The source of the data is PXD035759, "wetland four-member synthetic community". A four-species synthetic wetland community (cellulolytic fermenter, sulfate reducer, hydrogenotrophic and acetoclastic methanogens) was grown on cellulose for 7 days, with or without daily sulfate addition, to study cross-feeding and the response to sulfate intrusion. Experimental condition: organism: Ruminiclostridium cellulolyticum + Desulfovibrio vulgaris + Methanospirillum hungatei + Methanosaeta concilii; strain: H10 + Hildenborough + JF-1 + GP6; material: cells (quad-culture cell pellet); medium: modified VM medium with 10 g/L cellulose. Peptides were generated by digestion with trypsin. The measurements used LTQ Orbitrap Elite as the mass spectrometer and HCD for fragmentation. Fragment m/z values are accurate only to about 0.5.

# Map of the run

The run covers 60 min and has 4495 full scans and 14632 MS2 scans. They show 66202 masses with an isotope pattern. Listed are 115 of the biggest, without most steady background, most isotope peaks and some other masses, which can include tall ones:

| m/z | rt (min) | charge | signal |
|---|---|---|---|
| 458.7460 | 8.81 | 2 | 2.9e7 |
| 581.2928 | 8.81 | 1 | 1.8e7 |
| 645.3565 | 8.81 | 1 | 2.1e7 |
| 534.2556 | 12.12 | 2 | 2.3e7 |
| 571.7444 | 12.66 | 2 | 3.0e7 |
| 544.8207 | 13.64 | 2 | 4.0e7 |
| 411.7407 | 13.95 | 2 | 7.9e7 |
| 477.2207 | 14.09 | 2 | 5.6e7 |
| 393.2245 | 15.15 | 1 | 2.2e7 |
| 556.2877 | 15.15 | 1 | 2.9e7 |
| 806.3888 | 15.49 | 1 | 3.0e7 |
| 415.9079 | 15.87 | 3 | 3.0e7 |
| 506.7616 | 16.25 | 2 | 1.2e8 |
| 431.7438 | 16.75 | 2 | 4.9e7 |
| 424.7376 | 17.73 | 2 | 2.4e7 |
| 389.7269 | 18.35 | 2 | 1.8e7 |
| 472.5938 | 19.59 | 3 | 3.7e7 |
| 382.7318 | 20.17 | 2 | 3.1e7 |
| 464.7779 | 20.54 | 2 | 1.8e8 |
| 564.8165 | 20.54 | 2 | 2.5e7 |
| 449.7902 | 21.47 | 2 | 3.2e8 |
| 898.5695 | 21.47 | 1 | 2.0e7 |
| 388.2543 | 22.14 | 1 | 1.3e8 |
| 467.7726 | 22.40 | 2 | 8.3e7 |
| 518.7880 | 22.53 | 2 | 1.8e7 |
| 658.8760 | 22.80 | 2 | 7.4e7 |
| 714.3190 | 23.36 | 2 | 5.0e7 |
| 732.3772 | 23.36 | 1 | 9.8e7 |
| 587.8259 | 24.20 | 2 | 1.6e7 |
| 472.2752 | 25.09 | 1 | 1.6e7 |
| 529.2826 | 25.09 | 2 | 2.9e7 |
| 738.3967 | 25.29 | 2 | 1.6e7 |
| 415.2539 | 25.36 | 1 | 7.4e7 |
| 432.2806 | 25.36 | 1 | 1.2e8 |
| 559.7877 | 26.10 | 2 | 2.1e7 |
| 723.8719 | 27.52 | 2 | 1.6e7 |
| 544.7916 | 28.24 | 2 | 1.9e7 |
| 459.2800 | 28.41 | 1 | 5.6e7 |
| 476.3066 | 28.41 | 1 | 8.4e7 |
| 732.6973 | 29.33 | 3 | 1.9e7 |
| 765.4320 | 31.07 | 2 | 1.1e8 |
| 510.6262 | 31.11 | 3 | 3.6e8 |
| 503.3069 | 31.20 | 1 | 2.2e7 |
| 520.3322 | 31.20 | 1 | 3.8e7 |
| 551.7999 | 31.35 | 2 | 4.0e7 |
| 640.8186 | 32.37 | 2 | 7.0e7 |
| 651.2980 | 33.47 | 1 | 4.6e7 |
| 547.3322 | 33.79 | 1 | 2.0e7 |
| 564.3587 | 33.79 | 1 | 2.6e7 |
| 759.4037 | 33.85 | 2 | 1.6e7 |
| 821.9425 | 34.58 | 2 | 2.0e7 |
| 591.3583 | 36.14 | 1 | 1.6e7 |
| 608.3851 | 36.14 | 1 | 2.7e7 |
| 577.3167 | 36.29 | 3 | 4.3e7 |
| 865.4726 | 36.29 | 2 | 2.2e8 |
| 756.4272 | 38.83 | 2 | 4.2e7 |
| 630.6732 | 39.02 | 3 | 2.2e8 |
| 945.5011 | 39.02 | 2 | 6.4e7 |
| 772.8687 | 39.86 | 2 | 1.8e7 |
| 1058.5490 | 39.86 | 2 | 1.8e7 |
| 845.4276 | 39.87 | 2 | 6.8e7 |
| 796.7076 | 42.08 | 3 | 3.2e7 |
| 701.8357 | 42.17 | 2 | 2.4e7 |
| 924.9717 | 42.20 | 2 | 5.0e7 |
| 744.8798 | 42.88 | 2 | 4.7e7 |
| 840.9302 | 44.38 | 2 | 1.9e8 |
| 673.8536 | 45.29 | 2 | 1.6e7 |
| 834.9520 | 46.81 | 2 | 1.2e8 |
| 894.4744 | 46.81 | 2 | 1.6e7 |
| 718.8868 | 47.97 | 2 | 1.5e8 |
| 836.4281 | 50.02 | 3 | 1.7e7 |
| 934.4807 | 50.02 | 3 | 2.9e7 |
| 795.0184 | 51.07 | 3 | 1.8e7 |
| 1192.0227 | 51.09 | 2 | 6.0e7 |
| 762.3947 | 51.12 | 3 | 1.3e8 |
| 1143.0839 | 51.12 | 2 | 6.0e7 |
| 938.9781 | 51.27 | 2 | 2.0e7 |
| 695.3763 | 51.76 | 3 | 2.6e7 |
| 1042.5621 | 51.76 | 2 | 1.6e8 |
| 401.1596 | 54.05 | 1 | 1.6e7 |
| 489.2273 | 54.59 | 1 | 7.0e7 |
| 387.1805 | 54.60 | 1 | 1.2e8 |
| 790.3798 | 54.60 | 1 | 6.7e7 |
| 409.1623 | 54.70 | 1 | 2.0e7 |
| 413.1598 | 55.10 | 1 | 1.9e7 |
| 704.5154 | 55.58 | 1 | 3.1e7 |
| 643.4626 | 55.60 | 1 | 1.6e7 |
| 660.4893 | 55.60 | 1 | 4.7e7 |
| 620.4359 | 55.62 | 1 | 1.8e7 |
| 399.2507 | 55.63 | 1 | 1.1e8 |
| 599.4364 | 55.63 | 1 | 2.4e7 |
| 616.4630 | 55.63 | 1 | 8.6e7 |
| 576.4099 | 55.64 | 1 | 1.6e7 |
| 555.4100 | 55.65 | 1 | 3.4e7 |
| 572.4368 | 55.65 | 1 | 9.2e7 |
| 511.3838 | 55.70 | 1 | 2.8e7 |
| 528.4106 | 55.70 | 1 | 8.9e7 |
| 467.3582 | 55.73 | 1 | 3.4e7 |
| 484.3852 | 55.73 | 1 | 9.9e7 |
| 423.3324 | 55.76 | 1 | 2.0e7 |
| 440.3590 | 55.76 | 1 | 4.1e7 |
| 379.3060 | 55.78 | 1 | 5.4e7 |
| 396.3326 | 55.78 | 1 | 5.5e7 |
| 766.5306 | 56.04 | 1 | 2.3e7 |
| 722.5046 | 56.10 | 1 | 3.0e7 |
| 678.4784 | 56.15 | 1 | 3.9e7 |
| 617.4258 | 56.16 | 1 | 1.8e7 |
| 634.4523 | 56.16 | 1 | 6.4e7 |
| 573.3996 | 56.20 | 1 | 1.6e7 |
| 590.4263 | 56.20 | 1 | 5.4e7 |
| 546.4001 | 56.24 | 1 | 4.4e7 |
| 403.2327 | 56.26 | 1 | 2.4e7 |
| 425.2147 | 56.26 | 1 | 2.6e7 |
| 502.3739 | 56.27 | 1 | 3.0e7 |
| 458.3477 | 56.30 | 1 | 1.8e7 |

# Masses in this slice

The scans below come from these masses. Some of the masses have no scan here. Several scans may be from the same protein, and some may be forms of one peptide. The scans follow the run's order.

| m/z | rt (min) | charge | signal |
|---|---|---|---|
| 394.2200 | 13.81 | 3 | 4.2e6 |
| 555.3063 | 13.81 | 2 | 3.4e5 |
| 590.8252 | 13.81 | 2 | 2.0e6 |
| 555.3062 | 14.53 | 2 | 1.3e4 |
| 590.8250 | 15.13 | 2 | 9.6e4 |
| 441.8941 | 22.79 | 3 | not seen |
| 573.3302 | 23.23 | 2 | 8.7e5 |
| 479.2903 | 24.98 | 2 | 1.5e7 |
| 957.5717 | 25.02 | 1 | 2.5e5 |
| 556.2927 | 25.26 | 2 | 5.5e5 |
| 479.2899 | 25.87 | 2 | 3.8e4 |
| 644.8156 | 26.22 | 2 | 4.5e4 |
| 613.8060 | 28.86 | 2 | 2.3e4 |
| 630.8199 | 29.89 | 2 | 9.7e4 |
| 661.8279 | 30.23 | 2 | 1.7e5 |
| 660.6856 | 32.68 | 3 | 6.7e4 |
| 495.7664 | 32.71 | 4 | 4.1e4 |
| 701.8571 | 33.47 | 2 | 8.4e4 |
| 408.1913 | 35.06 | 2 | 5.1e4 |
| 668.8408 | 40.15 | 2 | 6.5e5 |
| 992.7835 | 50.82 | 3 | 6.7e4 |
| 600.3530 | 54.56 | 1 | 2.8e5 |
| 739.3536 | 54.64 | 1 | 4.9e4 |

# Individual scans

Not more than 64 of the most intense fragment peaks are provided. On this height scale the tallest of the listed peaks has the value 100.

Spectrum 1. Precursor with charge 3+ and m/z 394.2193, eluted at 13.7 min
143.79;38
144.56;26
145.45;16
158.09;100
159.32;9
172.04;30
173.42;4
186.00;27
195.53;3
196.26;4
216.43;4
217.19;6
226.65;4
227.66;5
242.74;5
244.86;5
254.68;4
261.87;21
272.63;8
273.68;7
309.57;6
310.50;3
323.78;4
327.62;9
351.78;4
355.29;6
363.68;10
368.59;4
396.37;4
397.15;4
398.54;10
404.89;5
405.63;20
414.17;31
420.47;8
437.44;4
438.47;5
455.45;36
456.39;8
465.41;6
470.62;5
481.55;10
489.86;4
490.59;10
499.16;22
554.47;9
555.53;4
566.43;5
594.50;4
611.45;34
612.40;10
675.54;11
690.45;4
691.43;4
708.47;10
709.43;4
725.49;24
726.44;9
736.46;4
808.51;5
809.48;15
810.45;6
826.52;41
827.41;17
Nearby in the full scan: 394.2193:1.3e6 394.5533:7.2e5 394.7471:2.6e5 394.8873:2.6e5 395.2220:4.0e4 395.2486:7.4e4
Peptide matches:
1. ALGITNGVGHNK (prob. 99%)
Identified fragments: 826.52 [y_8], 455.45 [y_4], 611.45 [y_6], 414.17 [y_8++], 725.49 [y_7], 499.16 [y_10++], 827.41 [y_8 M+1], 809.48 [y_8-NH3], 708.47 [b_8-H2O or y_7-NH3], 363.68 [y_7++ or b_8++], 398.54 [y_3], 612.40 [y_6 M+1], 554.47 [y_5], 810.45 [y_8-NH3 M+1]

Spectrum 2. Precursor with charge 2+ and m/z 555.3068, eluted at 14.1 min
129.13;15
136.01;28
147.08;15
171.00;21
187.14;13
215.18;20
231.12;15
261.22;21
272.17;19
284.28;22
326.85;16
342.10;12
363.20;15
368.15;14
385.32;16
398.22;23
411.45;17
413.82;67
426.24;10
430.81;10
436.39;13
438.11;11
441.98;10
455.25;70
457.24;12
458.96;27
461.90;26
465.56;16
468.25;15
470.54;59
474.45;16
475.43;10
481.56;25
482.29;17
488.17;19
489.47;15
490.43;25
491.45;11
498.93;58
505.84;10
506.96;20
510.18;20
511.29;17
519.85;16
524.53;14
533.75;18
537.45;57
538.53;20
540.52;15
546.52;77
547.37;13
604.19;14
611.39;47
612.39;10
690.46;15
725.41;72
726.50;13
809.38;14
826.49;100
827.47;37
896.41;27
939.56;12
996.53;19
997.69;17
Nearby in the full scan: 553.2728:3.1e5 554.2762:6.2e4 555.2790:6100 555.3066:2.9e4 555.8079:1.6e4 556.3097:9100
Relative to scan 1, the neutral mass is about 71.04 Da lighter. The two peak together, so the shorter may have broken off the longer in the ion source. The peaks in common include scan 1's y_3, y_4, y_6, y_7, y_8, y_8++ and y_10++.
Peptide matches:
1. LGITNGVGHNK (prob. 99%)
Identified fragments: 826.49 [y_8], 546.52 [precursor-H2O++], 725.41 [y_7], 455.25 [y_4], 413.82 [y_8++], 470.54 [y_9++], 498.93 [y_10++], 611.39 [y_6], 827.47 [y_8 M+1], 398.22 [y_3], 284.28 [b_3], 261.22 [y_2], 171.00 [b_2], 996.53 [y_10], 482.29 [b_5-NH3 or b_10++], 385.32 [b_4], 129.13 [y_1-H2O], 363.20 [y_7++], 147.08 [y_1], 809.38 [y_8-NH3], 726.50 [y_7 M+1], 939.56 [y_9], 612.39 [y_6 M+1]

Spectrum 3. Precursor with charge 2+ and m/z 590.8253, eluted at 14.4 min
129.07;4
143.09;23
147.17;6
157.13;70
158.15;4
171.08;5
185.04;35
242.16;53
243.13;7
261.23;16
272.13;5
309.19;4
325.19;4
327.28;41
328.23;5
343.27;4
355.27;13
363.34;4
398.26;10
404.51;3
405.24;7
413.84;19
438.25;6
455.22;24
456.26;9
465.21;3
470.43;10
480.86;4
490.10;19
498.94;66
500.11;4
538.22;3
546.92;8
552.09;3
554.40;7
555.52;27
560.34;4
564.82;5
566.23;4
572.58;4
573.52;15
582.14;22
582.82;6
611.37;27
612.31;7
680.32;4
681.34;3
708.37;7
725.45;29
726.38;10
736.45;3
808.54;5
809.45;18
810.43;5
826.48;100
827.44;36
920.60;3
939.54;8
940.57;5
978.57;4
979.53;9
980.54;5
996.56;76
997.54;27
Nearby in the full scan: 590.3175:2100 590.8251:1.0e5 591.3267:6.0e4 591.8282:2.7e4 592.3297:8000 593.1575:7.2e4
The same neutral mass as scan 1, at another charge. Shared peaks include scan 1's y_3, y_4, y_5, y_6, y_7, y_8, y_8++ and y_10++.
Peptide matches:
1. ALGITNGVGHNK (prob. 99%)
Identified fragments: 826.48 [y_8], 996.56 [y_10], 157.13 [a_2], 498.94 [y_10++], 242.16 [b_3], 327.28 [a_4], 827.44 [y_8 M+1], 185.04 [b_2], 725.45 [y_7], 997.54 [y_10 M+1], 555.52 [y_11++], 611.37 [y_6], 455.22 [y_4], 582.14 [precursor-H2O++], 413.84 [y_8++], 809.45 [y_8-NH3], 261.23 [y_2], 355.27 [b_4], 398.26 [y_3], 470.43 [y_9++], 979.53 [y_10-NH3], 939.54 [y_9], 554.40 [y_5], 612.31 [y_6 M+1], 147.17 [y_1], 980.54 [y_10-NH3 M+1], 810.43 [y_8-NH3 M+1], 940.57 [y_9 M+1], 363.34 [y_7++], 978.57 [y_10-H2O], 129.07 [y_1-H2O], 920.60 [b_10]

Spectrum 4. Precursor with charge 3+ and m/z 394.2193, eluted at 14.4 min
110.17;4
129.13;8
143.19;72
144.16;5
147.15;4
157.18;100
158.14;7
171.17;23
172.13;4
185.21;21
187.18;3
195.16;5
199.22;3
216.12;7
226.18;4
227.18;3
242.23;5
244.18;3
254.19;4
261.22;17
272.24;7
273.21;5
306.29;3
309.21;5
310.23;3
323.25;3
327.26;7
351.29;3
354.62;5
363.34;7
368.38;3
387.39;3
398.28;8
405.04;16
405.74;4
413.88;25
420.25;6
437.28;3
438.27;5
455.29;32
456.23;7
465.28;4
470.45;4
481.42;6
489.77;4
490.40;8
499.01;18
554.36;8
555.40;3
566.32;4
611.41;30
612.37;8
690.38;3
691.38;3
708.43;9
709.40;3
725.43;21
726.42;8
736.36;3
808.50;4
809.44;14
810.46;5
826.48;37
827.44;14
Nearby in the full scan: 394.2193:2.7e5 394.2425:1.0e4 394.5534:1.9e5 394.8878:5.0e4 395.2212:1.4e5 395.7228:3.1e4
Same precursor as scan 1. Shared peaks include scan 1's y_3, y_4, y_5, y_6, y_7, y_8, y_8++ and y_10++.
Peptide matches:
1. ALGITNGVGHNK (prob. 99%)
Identified fragments: 157.18 [a_2], 826.48 [y_8], 455.29 [y_4], 611.41 [y_6], 413.88 [y_8++], 725.43 [y_7], 185.21 [b_2], 499.01 [y_10++], 261.22 [y_2], 809.44 [y_8-NH3], 827.44 [y_8 M+1], 708.43 [b_8-H2O or y_7-NH3], 129.13 [y_1-H2O], 398.28 [y_3], 612.37 [y_6 M+1], 554.36 [y_5], 363.34 [y_7++], 242.23 [b_3], 810.46 [y_8-NH3 M+1], 147.15 [y_1], 110.17 [imm. H], 470.45 [y_9++], 244.18 [y_2-NH3], 437.28 [y_4-H2O], 306.29 [y_6++]

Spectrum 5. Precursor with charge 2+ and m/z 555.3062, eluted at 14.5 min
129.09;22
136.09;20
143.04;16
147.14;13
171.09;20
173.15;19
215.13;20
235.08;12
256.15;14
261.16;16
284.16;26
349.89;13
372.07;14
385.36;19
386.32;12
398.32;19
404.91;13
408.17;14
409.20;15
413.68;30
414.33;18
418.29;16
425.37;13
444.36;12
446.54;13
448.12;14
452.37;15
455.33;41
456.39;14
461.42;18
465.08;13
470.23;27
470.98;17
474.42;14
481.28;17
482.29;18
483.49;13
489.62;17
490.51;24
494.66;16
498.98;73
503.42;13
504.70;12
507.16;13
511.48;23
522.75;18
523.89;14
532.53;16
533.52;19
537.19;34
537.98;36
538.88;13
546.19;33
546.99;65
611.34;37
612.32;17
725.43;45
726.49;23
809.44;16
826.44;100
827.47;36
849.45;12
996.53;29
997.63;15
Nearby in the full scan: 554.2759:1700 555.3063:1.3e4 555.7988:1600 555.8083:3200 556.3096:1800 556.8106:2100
Same precursor as scan 2 and at about the same time. The peaks in common include that scan's y_4, y_6, y_7, y_8, y_8++, y_9++, y_10 and y_10++.
Peptide matches:
1. LGITNGVGHNK (prob. 99%)
Identified fragments: 826.44 [y_8], 498.98 [y_10++], 725.43 [y_7], 455.33 [y_4], 611.34 [y_6], 827.47 [y_8 M+1], 546.19 [precursor-H2O++], 413.68 [y_8++], 996.53 [y_10], 470.23 [y_9++], 284.16 [b_3], 726.49 [y_7 M+1], 129.09 [y_1-H2O], 171.09 [b_2], 385.36 [b_4], 398.32 [y_3], 482.29 [b_5-NH3 or b_10++], 481.28 [b_5-H2O], 612.32 [y_6 M+1], 261.16 [y_2], 143.04 [a_2], 809.44 [y_8-NH3], 997.63 [y_10 M+1], 256.15 [a_3], 456.39 [y_4 M+1], 147.14 [y_1], 849.45 [b_9]

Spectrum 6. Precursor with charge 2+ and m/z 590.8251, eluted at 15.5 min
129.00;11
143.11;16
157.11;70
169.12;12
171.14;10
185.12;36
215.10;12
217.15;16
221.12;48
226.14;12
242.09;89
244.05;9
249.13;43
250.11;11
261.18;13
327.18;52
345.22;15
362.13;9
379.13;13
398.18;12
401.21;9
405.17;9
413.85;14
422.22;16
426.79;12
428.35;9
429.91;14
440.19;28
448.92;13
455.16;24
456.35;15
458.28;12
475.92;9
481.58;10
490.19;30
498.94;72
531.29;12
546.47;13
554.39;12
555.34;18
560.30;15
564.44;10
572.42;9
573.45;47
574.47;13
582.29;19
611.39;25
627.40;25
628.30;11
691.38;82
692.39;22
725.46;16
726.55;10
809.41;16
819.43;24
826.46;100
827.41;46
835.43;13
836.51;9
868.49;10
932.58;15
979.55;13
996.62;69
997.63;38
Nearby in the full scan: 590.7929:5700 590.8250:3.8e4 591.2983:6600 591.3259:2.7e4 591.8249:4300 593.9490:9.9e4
Same precursor as scan 3. Shared peaks include scan 3's y_5, y_6, y_7, y_8, y_8++, y_10, y_10++ and y_11++.
Peptide matches:
1. ALGITNGVGHNK (prob. 99%)
Identified fragments: 826.46 [y_8], 242.09 [b_3], 498.94 [y_10++], 157.11 [a_2], 996.62 [y_10], 827.41 [y_8 M+1], 997.63 [y_10 M+1], 185.12 [b_2], 611.39 [y_6], 627.40 [b_7], 455.16 [y_4], 555.34 [y_11++], 809.41 [y_8-NH3], 725.46 [y_7], 456.35 [b_5], 413.85 [y_8++], 261.18 [y_2], 979.55 [y_10-NH3], 554.39 [y_5], 398.18 [y_3], 628.30 [b_7 M+1], 428.35 [a_5]

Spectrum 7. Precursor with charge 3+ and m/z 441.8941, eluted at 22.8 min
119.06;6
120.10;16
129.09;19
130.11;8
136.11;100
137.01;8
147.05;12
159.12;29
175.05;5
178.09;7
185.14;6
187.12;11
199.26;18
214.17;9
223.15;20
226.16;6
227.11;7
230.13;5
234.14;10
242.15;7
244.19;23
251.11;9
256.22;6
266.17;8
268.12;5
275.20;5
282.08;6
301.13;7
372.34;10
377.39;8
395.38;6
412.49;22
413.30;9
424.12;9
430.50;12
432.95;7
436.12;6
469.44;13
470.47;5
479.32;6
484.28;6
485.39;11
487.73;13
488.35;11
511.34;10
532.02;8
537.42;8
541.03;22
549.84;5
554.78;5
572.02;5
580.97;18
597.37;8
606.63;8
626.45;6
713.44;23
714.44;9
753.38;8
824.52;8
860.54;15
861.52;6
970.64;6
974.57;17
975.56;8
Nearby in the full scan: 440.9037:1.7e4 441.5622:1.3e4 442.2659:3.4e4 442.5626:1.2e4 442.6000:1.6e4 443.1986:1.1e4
Peptide matches:
1. YSVNFSDVHKK (prob. 99%)
Identified fragments: 136.11 [imm. Y], 713.44 [y_6], 223.15 [a_2], 580.97 [y_10++], 974.57 [y_8], 120.10 [imm. F], 860.54 [y_7], 487.73 [y_8++], 147.05 [y_1], 511.34 [y_4], 251.11 [b_2], 714.44 [y_6 M+1], 975.56 [y_8 M+1], 537.42 [y_9++], 256.22 [y_4++], 395.38 [y_3-NH3], 626.45 [y_5], 861.52 [y_7 M+1], 275.20 [y_2]

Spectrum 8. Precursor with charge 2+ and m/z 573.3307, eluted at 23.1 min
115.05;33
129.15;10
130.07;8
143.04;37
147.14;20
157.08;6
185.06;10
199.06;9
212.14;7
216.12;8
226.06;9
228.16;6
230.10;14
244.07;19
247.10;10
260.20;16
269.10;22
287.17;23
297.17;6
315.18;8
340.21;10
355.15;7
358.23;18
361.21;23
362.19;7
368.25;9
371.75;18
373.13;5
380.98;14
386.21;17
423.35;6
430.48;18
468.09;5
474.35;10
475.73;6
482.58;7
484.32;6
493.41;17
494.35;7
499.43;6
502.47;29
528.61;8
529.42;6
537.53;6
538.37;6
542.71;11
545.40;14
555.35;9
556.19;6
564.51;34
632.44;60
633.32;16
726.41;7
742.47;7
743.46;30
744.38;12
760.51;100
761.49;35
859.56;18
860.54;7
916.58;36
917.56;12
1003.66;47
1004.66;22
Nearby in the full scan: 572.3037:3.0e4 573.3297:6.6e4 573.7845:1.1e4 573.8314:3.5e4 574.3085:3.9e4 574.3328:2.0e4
Peptide matches:
1. AASGVQSALTIK (prob. 99%)
Identified fragments: 760.51 [y_7], 632.44 [y_6], 1003.66 [y_10], 143.04 [b_2], 916.58 [y_9], 761.49 [y_7 M+1], 564.51 [precursor-H2O++], 115.05 [a_2], 743.46 [y_7-NH3], 502.47 [y_10++], 361.21 [y_3], 287.17 [b_4], 1004.66 [y_10 M+1], 269.10 [b_4-H2O], 147.14 [y_1], 371.75 [y_7-H2O++], 430.48 [y_8++], 859.56 [y_8], 358.23 [a_5], 386.21 [b_5], 633.32 [y_6 M+1], 260.20 [y_2], 545.40 [y_5], 380.98 [y_7++], 230.10 [b_3], 917.56 [y_9 M+1], 744.38 [y_7-NH3 M+1], 129.15 [y_1-H2O], 474.35 [y_4], 368.25 [b_5-H2O], 212.14 [b_3-H2O], 742.47 [y_7-H2O], 362.19 [y_3 M+1], 860.54 [y_8 M+1]

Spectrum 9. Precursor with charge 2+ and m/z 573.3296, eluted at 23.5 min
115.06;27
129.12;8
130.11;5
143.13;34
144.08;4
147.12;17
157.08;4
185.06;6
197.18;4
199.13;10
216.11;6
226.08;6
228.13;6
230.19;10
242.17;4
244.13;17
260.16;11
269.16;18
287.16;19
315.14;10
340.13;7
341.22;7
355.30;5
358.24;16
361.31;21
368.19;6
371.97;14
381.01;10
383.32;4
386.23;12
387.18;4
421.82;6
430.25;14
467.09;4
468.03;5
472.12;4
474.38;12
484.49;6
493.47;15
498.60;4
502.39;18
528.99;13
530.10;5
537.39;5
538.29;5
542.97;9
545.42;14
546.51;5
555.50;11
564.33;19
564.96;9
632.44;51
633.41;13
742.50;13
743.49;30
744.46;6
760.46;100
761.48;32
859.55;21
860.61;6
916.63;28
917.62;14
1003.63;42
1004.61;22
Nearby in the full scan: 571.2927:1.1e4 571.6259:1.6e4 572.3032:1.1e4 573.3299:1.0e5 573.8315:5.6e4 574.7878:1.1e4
The same precursor as scan 8 and at about the same time. The peaks in common include scan 8's y_6, y_7, y_7++, y_8, y_8++, y_9, y_10 and y_10++.
Peptide matches:
1. AASGVQSALTIK (prob. 99%)
Identified fragments: 760.46 [y_7], 632.44 [y_6], 1003.63 [y_10], 143.13 [b_2], 761.48 [y_7 M+1], 743.49 [y_7-NH3], 916.63 [y_9], 115.06 [a_2], 1004.61 [y_10 M+1], 361.31 [y_3], 859.55 [y_8], 564.33 [precursor-H2O++], 287.16 [b_4], 269.16 [b_4-H2O], 502.39 [y_10++], 147.12 [y_1], 358.24 [a_5], 493.47 [y_10-H2O++], 430.25 [y_8++], 371.97 [y_7-H2O++], 917.62 [y_9 M+1], 545.42 [y_5], 528.99 [y_11-H2O++], 742.50 [y_7-H2O], 633.41 [y_6 M+1], 386.23 [b_5], 474.38 [y_4], 260.16 [y_2], 381.01 [y_7++], 230.19 [b_3], 129.12 [y_1-H2O], 860.61 [y_8 M+1], 744.46 [y_7-NH3 M+1], 368.19 [b_5-H2O], 546.51 [y_5 M+1], 242.17 [y_2-H2O], 387.18 [b_5 M+1]

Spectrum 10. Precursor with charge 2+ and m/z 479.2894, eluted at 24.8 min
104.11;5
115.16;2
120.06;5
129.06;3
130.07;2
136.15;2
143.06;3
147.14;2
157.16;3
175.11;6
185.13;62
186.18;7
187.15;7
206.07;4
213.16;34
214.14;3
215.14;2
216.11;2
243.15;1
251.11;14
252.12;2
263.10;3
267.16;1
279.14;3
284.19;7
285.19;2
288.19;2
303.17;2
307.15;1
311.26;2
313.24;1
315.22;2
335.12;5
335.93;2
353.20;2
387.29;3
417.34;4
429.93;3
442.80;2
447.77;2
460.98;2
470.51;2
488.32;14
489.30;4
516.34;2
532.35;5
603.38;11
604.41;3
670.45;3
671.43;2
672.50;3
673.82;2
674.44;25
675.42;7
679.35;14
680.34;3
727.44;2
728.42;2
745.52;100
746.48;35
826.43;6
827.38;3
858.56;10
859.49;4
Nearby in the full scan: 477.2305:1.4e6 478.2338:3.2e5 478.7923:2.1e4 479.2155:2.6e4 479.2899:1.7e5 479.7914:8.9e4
Peptide matches:
1. VLAADTVLR (prob. 99%)
Identified fragments: 745.52 [y_7], 185.13 [a_2], 746.48 [y_7 M+1], 213.16 [b_2], 674.44 [y_6], 488.32 [y_4], 603.38 [y_5], 858.56 [y_8], 675.42 [y_6 M+1], 284.19 [b_3], 175.11 [y_1], 489.30 [y_4 M+1], 859.49 [y_8 M+1], 157.16 [y_1-H2O], 604.41 [y_5 M+1], 670.45 [b_7], 387.29 [y_3], 429.93 [y_8++], 288.19 [y_2]

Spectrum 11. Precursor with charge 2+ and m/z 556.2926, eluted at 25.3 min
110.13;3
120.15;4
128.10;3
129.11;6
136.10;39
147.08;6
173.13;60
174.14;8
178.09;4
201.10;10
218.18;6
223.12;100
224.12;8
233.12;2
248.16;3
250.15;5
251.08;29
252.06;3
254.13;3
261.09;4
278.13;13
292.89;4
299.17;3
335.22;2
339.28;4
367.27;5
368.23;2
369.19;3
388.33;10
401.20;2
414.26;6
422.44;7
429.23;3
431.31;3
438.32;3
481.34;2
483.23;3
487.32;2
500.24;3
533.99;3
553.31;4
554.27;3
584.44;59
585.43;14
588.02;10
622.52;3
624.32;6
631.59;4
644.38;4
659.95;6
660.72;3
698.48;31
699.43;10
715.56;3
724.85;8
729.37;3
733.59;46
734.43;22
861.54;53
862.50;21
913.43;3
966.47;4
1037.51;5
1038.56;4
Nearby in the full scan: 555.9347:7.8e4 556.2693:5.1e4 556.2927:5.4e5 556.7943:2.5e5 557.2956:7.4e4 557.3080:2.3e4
Peptide matches:
1. SYYNPVGIAK (prob. 99%)
Identified fragments: 223.12 [a_2], 584.44 [y_6], 861.54 [y_8], 136.10 [imm. Y], 698.48 [y_7], 251.08 [b_2], 862.50 [y_8 M+1], 585.43 [y_6 M+1], 201.10 [y_2-NH3], 388.33 [y_4], 699.43 [y_7 M+1], 414.26 [b_3], 147.08 [y_1], 218.18 [y_2], 129.11 [y_1-H2O], 292.89 [y_6++], 500.24 [a_4], 431.31 [y_8++], 487.32 [y_5], 233.12 [b_2-H2O]

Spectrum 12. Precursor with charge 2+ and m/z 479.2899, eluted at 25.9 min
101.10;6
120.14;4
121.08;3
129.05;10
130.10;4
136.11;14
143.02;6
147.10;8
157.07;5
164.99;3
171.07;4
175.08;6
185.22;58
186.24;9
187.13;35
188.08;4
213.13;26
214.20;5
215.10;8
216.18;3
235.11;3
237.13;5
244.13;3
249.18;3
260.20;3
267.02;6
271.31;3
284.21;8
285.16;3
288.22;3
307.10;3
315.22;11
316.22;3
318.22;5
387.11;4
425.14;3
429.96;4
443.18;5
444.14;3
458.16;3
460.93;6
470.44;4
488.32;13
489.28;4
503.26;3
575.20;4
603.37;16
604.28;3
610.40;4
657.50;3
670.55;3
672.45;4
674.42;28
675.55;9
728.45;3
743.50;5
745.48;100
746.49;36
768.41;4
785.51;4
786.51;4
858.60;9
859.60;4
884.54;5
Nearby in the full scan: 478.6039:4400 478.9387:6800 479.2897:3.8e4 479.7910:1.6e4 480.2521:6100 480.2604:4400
The same precursor as scan 10. Shared peaks include scan 10's b_3, y_1, y_2, y_4, y_5, y_6, y_7 and y_8.
Peptide matches:
1. VLAADTVLR (prob. 99%)
Identified fragments: 745.48 [y_7], 185.22 [a_2], 746.49 [y_7 M+1], 674.42 [y_6], 213.13 [b_2], 603.37 [y_5], 488.32 [y_4], 675.55 [y_6 M+1], 858.60 [y_8], 284.21 [b_3], 175.08 [y_1], 489.28 [y_4 M+1], 859.60 [y_8 M+1], 604.28 [y_5 M+1], 288.22 [y_2], 728.45 [y_7-NH3]

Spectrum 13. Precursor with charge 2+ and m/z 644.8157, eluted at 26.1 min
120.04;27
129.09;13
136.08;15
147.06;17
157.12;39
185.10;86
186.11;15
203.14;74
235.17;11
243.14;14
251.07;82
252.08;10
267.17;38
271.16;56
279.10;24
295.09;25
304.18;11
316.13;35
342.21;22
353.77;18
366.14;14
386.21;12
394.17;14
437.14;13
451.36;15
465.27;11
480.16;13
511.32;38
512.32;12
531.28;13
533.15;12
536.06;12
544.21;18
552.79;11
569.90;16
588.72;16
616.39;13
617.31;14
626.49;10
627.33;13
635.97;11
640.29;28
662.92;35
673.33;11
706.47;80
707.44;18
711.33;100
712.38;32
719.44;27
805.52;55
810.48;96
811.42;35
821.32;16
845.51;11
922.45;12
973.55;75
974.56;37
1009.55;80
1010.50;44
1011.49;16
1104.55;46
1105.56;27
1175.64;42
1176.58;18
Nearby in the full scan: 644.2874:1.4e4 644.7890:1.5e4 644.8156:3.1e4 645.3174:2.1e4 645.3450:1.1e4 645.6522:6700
Peptide matches:
1. IAMYVAEGGYSK (prob. 99%)
Identified fragments: 711.33 [y_7], 810.48 [y_8], 185.10 [b_2], 973.55 [y_9], 1104.55 [y_10], 1175.64 [y_11], 157.12 [a_2], 511.32 [y_5], 974.56 [y_9 M+1], 811.42 [y_8 M+1], 316.13 [b_3], 712.38 [y_7 M+1], 640.29 [y_6], 1105.56 [y_10 M+1], 1176.58 [y_11 M+1], 147.06 [y_1], 136.08 [imm. Y], 451.36 [a_4], 129.09 [y_1-H2O], 512.32 [y_5 M+1], 635.97 [precursor-H2O++], 552.79 [y_10++]

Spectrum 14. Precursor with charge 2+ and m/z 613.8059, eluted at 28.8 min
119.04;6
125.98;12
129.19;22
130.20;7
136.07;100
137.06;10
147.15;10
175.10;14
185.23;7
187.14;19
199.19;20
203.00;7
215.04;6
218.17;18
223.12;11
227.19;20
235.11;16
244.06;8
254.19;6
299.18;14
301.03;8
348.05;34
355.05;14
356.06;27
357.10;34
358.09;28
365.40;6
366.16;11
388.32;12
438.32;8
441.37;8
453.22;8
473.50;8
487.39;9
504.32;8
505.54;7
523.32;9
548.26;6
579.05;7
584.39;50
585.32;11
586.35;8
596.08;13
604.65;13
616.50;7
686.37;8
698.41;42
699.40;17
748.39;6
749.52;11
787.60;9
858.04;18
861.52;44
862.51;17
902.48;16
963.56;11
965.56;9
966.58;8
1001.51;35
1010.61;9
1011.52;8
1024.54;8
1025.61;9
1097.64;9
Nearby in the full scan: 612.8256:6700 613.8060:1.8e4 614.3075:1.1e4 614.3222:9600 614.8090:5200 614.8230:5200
Compared with scan 11, the neutral mass is about 115.03 Da heavier. Shared peaks include scan 11's y_1, y_2, y_4, y_5, y_6, y_7 and y_8. Shifted by that mass: that scan's b_2 to 366.16 (b_3 here).
Peptide matches:
1. DSYYNPVGIAK (prob. 99%)
Identified fragments: 136.07 [imm. Y], 584.39 [y_6], 861.52 [y_8], 698.41 [y_7], 348.05 [b_3-H2O], 129.19 [y_1-H2O], 218.17 [y_2], 862.51 [y_8 M+1], 699.40 [y_7 M+1], 175.10 [a_2], 604.65 [precursor-H2O++], 388.32 [y_4], 585.32 [y_6 M+1], 366.16 [b_3], 147.15 [y_1], 487.39 [y_5], 1024.54 [y_9], 185.23 [b_2-H2O], 203.00 [b_2]

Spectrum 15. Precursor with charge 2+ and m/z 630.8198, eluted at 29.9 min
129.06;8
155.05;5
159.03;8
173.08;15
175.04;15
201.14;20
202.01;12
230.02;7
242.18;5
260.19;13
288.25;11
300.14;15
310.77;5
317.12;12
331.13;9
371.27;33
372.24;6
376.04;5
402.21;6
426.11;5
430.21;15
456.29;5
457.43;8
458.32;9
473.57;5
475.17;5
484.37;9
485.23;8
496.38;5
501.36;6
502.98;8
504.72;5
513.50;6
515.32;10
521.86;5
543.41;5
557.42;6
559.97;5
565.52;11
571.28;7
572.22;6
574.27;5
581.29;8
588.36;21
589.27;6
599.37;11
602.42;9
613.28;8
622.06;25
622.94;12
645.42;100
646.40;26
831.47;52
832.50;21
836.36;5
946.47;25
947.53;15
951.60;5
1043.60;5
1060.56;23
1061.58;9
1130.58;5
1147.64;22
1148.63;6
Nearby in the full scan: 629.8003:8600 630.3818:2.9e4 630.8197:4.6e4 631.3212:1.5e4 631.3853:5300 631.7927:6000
Peptide matches:
1. LSNDWGSNVIR (prob. 99%)
Identified fragments: 645.42 [y_6], 831.47 [y_7], 646.40 [y_6 M+1], 622.06 [precursor-H2O++], 946.47 [y_8], 1060.56 [y_9], 1147.64 [y_10], 588.36 [y_5], 832.50 [y_7 M+1], 201.14 [b_2], 430.21 [b_4], 947.53 [y_8 M+1], 175.04 [y_1], 173.08 [a_2], 565.52 [y_10-H2O++], 288.25 [y_2], 484.37 [y_4-NH3], 1061.58 [y_9 M+1], 159.03 [imm. W], 571.28 [y_5-NH3], 501.36 [y_4], 589.27 [y_5 M+1], 1148.63 [y_10 M+1], 402.21 [a_4], 1130.58 [y_10-NH3], 574.27 [y_10++], 1043.60 [y_9-NH3]

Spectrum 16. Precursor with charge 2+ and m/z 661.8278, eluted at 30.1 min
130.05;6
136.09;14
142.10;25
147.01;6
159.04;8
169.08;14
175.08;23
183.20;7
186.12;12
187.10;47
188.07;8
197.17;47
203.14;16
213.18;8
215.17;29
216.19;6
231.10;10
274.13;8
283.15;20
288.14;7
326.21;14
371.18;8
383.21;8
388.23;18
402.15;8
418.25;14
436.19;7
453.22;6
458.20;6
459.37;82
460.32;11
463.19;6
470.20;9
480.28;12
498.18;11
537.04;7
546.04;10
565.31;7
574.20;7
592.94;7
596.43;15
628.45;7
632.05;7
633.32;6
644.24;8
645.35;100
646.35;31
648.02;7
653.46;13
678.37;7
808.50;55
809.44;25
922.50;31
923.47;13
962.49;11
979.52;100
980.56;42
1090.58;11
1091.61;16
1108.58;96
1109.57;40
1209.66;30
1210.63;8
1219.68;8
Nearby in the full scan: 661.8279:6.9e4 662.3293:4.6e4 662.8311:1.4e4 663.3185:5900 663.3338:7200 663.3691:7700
Peptide matches:
1. LTEGNYWANVR (prob. 99%)
Identified fragments: 645.35 [y_5], 979.52 [y_8], 1108.58 [y_9], 459.37 [y_4], 808.50 [y_6], 197.17 [b_2-H2O], 187.10 [a_2], 980.56 [y_8 M+1], 1109.57 [y_9 M+1], 922.50 [y_7], 646.35 [y_5 M+1], 1209.66 [y_10], 215.17 [b_2], 809.44 [y_6 M+1], 175.08 [y_1], 388.23 [y_3], 1091.61 [y_9-NH3], 596.43 [y_10-H2O++], 326.21 [b_3-H2O], 136.09 [imm. Y], 923.47 [y_7 M+1], 962.49 [y_8-NH3], 460.32 [y_4 M+1], 498.18 [b_5-NH3], 1090.58 [y_9-H2O], 546.04 [y_9-H2O++], 371.18 [y_3-NH3], 1210.63 [y_10 M+1], 383.21 [b_4-H2O], 159.04 [imm. W], 274.13 [y_2], 628.45 [y_5-NH3], 678.37 [b_6]

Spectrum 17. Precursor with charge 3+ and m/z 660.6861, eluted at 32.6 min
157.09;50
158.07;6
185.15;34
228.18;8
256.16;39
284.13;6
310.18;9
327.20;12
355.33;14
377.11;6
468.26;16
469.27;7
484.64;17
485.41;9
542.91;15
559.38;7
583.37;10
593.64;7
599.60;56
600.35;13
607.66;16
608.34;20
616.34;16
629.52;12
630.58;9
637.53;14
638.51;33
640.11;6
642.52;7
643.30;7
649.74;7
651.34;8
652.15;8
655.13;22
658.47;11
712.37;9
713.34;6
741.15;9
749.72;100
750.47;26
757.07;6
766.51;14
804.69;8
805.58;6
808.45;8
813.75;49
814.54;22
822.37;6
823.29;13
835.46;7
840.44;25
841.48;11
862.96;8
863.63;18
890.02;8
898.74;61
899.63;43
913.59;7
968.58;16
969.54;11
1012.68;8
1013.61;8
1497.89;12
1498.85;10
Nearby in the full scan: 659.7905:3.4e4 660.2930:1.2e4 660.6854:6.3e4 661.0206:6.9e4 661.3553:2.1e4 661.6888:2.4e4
Peptide matches:
1. AIAVKPADFVKQEDGTYK (prob. 99%)
Identified fragments: 749.72 [y_13++], 898.74 [y_16++], 599.60 [y_16+++], 157.09 [a_2], 813.75 [y_14++], 256.16 [b_3], 185.15 [b_2], 840.44 [y_7], 655.13 [precursor-H2O+++], 468.26 [y_4], 968.58 [y_8], 542.91 [y_14+++], 766.51 [b_8], 355.33 [b_4], 1497.89 [y_13], 841.48 [y_7 M+1], 969.54 [y_8 M+1], 583.37 [y_5], 1498.85 [y_13 M+1], 310.18 [y_2], 712.37 [y_6], 804.69 [y_14-H2O++], 1012.68 [b_10], 862.96 [y_15++], 228.18 [a_3], 651.34 [b_7], 913.59 [b_9], 469.27 [y_4 M+1], 822.37 [y_7-H2O], 757.07 [b_14++]

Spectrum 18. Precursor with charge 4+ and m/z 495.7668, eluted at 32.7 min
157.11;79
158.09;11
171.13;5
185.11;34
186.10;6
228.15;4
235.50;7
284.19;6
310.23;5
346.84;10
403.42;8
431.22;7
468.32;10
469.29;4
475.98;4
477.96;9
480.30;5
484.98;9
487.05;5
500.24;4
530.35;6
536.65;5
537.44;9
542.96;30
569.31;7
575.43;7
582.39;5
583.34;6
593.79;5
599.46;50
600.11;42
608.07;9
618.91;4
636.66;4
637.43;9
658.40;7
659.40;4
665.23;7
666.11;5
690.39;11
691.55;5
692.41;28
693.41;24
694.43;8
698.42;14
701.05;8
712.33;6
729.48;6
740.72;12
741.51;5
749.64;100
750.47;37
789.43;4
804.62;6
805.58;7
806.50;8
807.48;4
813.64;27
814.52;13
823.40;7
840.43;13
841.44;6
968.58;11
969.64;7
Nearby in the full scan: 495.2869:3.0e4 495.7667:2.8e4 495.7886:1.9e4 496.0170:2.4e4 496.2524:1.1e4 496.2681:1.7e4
The same neutral mass as scan 17, in a different charge state and at about the same time. Shared peaks include that scan's y_4, y_5, y_6, y_7, y_8, y_13++, y_14++ and y_14+++.
Peptide matches:
1. AIAVKPADFVKQEDGTYK (prob. 99%)
Identified fragments: 749.64 [y_13++], 157.11 [a_2], 185.11 [b_2], 542.96 [y_14+++], 813.64 [y_14++], 840.43 [y_7], 968.58 [y_8], 690.39 [b_13-H2O++], 468.32 [y_4], 608.07 [y_10++], 637.43 [y_17+++], 484.98 [y_8++], 701.05 [y_12++], 969.64 [y_8 M+1], 823.40 [y_7-NH3], 841.44 [y_7 M+1], 583.34 [y_5], 712.33 [y_6], 310.23 [y_2], 228.15 [a_3], 469.29 [y_4 M+1]

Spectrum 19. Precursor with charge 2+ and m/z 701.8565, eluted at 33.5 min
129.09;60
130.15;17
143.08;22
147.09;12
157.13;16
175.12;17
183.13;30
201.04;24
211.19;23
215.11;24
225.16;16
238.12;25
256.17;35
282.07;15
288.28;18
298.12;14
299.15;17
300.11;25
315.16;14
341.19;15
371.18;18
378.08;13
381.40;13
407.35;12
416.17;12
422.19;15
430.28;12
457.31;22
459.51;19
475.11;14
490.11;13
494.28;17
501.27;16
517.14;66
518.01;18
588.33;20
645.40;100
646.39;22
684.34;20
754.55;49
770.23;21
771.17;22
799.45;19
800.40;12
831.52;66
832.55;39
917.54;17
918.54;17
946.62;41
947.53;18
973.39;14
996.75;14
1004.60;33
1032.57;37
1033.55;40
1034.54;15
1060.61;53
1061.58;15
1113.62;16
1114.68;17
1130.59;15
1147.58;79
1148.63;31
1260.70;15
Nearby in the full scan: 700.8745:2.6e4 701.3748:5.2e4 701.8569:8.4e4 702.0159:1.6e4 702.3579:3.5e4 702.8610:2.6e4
Against scan 15, the neutral mass is about 142.07 Da heavier. Recurring here: that scan's y_2, y_4, y_5, y_6, y_7, y_8, y_9 and y_10.
Peptide matches:
1. AALSNDWGSNVIR (prob. 99%)
Identified fragments: 645.40 [y_6], 1147.58 [y_10], 831.52 [y_7], 1060.61 [y_9], 946.62 [y_8], 832.55 [y_7 M+1], 256.17 [b_3], 1148.63 [y_10 M+1], 238.12 [b_3-H2O], 646.39 [y_6 M+1], 457.31 [b_5], 143.08 [b_2], 588.33 [y_5], 947.53 [y_8 M+1], 288.28 [y_2], 175.12 [y_1], 157.13 [y_1-H2O], 501.27 [y_4], 1130.59 [y_10-NH3], 1061.58 [y_9 M+1], 1260.70 [y_11], 315.16 [a_4]

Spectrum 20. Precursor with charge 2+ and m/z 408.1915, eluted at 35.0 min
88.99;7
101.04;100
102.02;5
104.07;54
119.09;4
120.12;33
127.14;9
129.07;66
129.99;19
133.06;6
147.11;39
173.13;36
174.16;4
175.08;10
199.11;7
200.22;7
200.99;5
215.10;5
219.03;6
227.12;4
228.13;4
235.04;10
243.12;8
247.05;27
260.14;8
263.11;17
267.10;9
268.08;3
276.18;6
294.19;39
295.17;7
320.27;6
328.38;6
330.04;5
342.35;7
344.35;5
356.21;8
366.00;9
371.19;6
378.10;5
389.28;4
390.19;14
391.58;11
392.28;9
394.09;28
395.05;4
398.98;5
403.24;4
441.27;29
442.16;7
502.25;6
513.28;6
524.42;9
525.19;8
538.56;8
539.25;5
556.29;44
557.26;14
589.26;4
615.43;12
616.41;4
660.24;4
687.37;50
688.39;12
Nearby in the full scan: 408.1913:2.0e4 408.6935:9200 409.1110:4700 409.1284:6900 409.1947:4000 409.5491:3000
Peptide matches:
1. GAMDFFK (prob. 99%)
Identified fragments: 101.04 [a_2], 129.07 [b_2], 104.07 [imm. M], 687.37 [y_5], 556.29 [y_4], 294.19 [y_2], 147.11 [y_1], 120.12 [imm. F], 441.27 [y_3], 557.26 [y_4 M+1], 688.39 [y_5 M+1], 260.14 [b_3], 442.16 [y_3 M+1], 276.18 [y_2-H2O], 539.25 [y_4-NH3]

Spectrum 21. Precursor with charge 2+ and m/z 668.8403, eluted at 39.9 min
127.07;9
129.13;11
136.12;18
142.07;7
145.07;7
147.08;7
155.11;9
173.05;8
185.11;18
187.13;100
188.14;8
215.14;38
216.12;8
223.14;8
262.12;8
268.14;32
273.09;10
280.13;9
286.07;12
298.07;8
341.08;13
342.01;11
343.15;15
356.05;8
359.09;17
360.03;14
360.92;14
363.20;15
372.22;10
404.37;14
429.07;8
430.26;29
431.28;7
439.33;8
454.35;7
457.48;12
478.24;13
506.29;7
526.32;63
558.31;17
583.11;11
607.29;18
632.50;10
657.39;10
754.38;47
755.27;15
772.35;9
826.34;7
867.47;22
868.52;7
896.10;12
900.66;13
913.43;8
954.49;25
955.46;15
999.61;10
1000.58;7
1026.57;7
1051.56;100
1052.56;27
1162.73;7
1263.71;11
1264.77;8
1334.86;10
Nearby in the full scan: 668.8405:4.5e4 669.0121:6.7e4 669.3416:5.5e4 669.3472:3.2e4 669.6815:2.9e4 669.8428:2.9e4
Peptide matches:
1. ATLPSIFEDSTR (prob. 99%)
Identified fragments: 1051.56 [y_9], 526.32 [y_9++], 754.38 [y_6], 268.14 [b_3-H2O], 1052.56 [y_9 M+1], 954.49 [y_8], 867.47 [y_7], 607.29 [y_5], 363.20 [y_3], 755.27 [y_6 M+1], 955.46 [y_8 M+1], 478.24 [y_4], 286.07 [b_3], 583.11 [y_10++], 155.11 [b_2-H2O], 173.05 [b_2], 868.52 [y_7 M+1], 145.07 [a_2], 1162.73 [b_11]

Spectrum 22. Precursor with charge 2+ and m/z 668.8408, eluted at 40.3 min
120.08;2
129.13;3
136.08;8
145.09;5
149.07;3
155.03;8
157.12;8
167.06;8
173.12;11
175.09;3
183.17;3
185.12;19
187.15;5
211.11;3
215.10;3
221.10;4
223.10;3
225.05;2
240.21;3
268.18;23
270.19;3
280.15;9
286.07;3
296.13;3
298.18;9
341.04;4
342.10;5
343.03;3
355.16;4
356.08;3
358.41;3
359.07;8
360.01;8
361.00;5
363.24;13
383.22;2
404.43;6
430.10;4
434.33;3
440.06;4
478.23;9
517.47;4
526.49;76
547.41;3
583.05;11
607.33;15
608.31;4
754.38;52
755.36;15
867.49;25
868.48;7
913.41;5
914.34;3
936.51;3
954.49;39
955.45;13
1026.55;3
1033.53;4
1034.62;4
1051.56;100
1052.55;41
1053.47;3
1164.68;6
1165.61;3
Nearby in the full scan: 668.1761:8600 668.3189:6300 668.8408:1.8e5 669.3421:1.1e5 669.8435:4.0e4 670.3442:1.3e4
The same precursor as scan 21 and at about the same time. Recurring here: that scan's y_4, y_5, y_6, y_7, y_8, y_9, y_9++ and y_10++.
Peptide matches:
1. ATLPSIFEDSTR (prob. 99%)
Identified fragments: 1051.56 [y_9], 526.49 [y_9++], 754.38 [y_6], 1052.55 [y_9 M+1], 954.49 [y_8], 867.49 [y_7], 268.18 [b_3-H2O], 607.33 [y_5], 755.36 [y_6 M+1], 363.24 [y_3], 955.45 [y_8 M+1], 173.12 [b_2], 583.05 [y_10++], 478.23 [y_4], 155.03 [b_2-H2O], 157.12 [y_1-H2O], 868.48 [y_7 M+1], 1164.68 [y_10], 145.09 [a_2], 608.31 [y_5 M+1], 434.33 [y_7++], 175.09 [y_1], 1165.61 [y_10 M+1], 286.07 [b_3], 936.51 [y_8-H2O], 383.22 [b_4], 120.08 [imm. F]

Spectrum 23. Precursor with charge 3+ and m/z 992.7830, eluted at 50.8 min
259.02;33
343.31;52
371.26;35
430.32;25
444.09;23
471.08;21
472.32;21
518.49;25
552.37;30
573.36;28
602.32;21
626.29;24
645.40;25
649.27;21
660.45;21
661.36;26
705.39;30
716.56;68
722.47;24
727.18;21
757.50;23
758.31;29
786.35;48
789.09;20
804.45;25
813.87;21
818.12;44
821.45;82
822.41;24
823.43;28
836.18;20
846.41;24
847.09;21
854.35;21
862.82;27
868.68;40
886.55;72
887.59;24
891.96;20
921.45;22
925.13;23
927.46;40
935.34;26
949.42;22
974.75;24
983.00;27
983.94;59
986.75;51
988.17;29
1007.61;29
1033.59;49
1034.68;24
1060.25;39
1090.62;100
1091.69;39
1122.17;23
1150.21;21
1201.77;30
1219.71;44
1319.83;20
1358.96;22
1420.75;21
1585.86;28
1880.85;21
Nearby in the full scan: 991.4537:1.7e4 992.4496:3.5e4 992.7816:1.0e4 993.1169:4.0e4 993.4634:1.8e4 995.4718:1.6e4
Peptide matches:
1. EEFTTNVWDFNDGTTQGFGINGDSPVK selected as M+1 (prob. 99%)
Identified fragments: 1090.62 [y_11], 821.45 [b_7], 886.55 [y_9], 716.56 [y_7], 343.31 [y_3], 986.75 [precursor-H2O+++], 1033.59 [y_10], 927.46 [y_18++], 1091.69 [y_11 M+1], 259.02 [b_2], 705.39 [b_6-NH3], 1007.61 [b_8], 430.32 [y_4], 804.45 [b_7-NH3], 1034.68 [y_10 M+1], 887.59 [y_9 M+1], 722.47 [b_6], 822.41 [b_7 M+1], 444.09 [y_9++], 854.35 [y_17++], 602.32 [y_6], 1420.75 [y_14], 660.45 [y_13++], 1319.83 [y_13]

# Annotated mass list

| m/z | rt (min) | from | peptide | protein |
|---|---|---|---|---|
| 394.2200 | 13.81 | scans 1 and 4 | ALGITNGVGHNK | cellulase (B8I5Z4) |
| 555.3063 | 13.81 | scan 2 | LGITNGVGHNK | cellulase (B8I5Z4) |
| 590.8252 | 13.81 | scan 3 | ALGITNGVGHNK | cellulase (B8I5Z4) |
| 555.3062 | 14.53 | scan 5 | LGITNGVGHNK | cellulase (B8I5Z4) |
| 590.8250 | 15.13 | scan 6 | ALGITNGVGHNK | cellulase (B8I5Z4) |
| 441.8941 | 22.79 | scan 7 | YSVNFSDVHKK | cellulase (B8I5Z4) |
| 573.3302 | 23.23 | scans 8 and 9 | AASGVQSALTIK | cellulase (B8I5Z4) |
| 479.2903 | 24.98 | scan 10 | VLAADTVLR | cellulase (B8I5Z4) |
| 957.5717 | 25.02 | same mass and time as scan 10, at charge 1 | VLAADTVLR | cellulase (B8I5Z4) |
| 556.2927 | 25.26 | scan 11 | SYYNPVGIAK | cellulase (B8I5Z4) |
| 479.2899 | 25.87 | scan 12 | VLAADTVLR | cellulase (B8I5Z4) |
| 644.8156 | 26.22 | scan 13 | IAMYVAEGGYSK | cellulase (B8I5Z4) |
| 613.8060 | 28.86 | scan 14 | DSYYNPVGIAK | cellulase (B8I5Z4) |
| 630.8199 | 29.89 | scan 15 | LSNDWGSNVIR | cellulase (B8I5Z4) |
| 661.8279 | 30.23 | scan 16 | LTEGNYWANVR | cellulase (B8I5Z4) |
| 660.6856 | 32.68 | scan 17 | AIAVKPADFVKQEDGTYK | cellulase (B8I5Z4) |
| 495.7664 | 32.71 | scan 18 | AIAVKPADFVKQEDGTYK | cellulase (B8I5Z4) |
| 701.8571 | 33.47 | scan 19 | AALSNDWGSNVIR | cellulase (B8I5Z4) |
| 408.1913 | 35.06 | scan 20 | GAMDFFK | cellulase (B8I5Z4) |
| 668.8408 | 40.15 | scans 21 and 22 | ATLPSIFEDSTR | cellulase (B8I5Z4) |
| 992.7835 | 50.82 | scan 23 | EEFTTNVWDFNDGTTQGFGINGDSPVK selected as M+1 | cellulase (B8I5Z4) |
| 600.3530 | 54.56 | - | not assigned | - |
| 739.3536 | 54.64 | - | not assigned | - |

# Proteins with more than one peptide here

- Scans 1, 2, 3, 4, 5, 6, 7, 8, 9, 10, 11, 12, 13, 14, 15, 16, 17, 18, 19, 20, 21, 22 and 23: 15 peptides of cellulase (Ccel_0428, B8I5Z4). These scans cover residues 93-117, 159-165, 384-410, 434-444, 493-510, 575-586, 593-604, 719-727 and 805-838 of its 930 residues.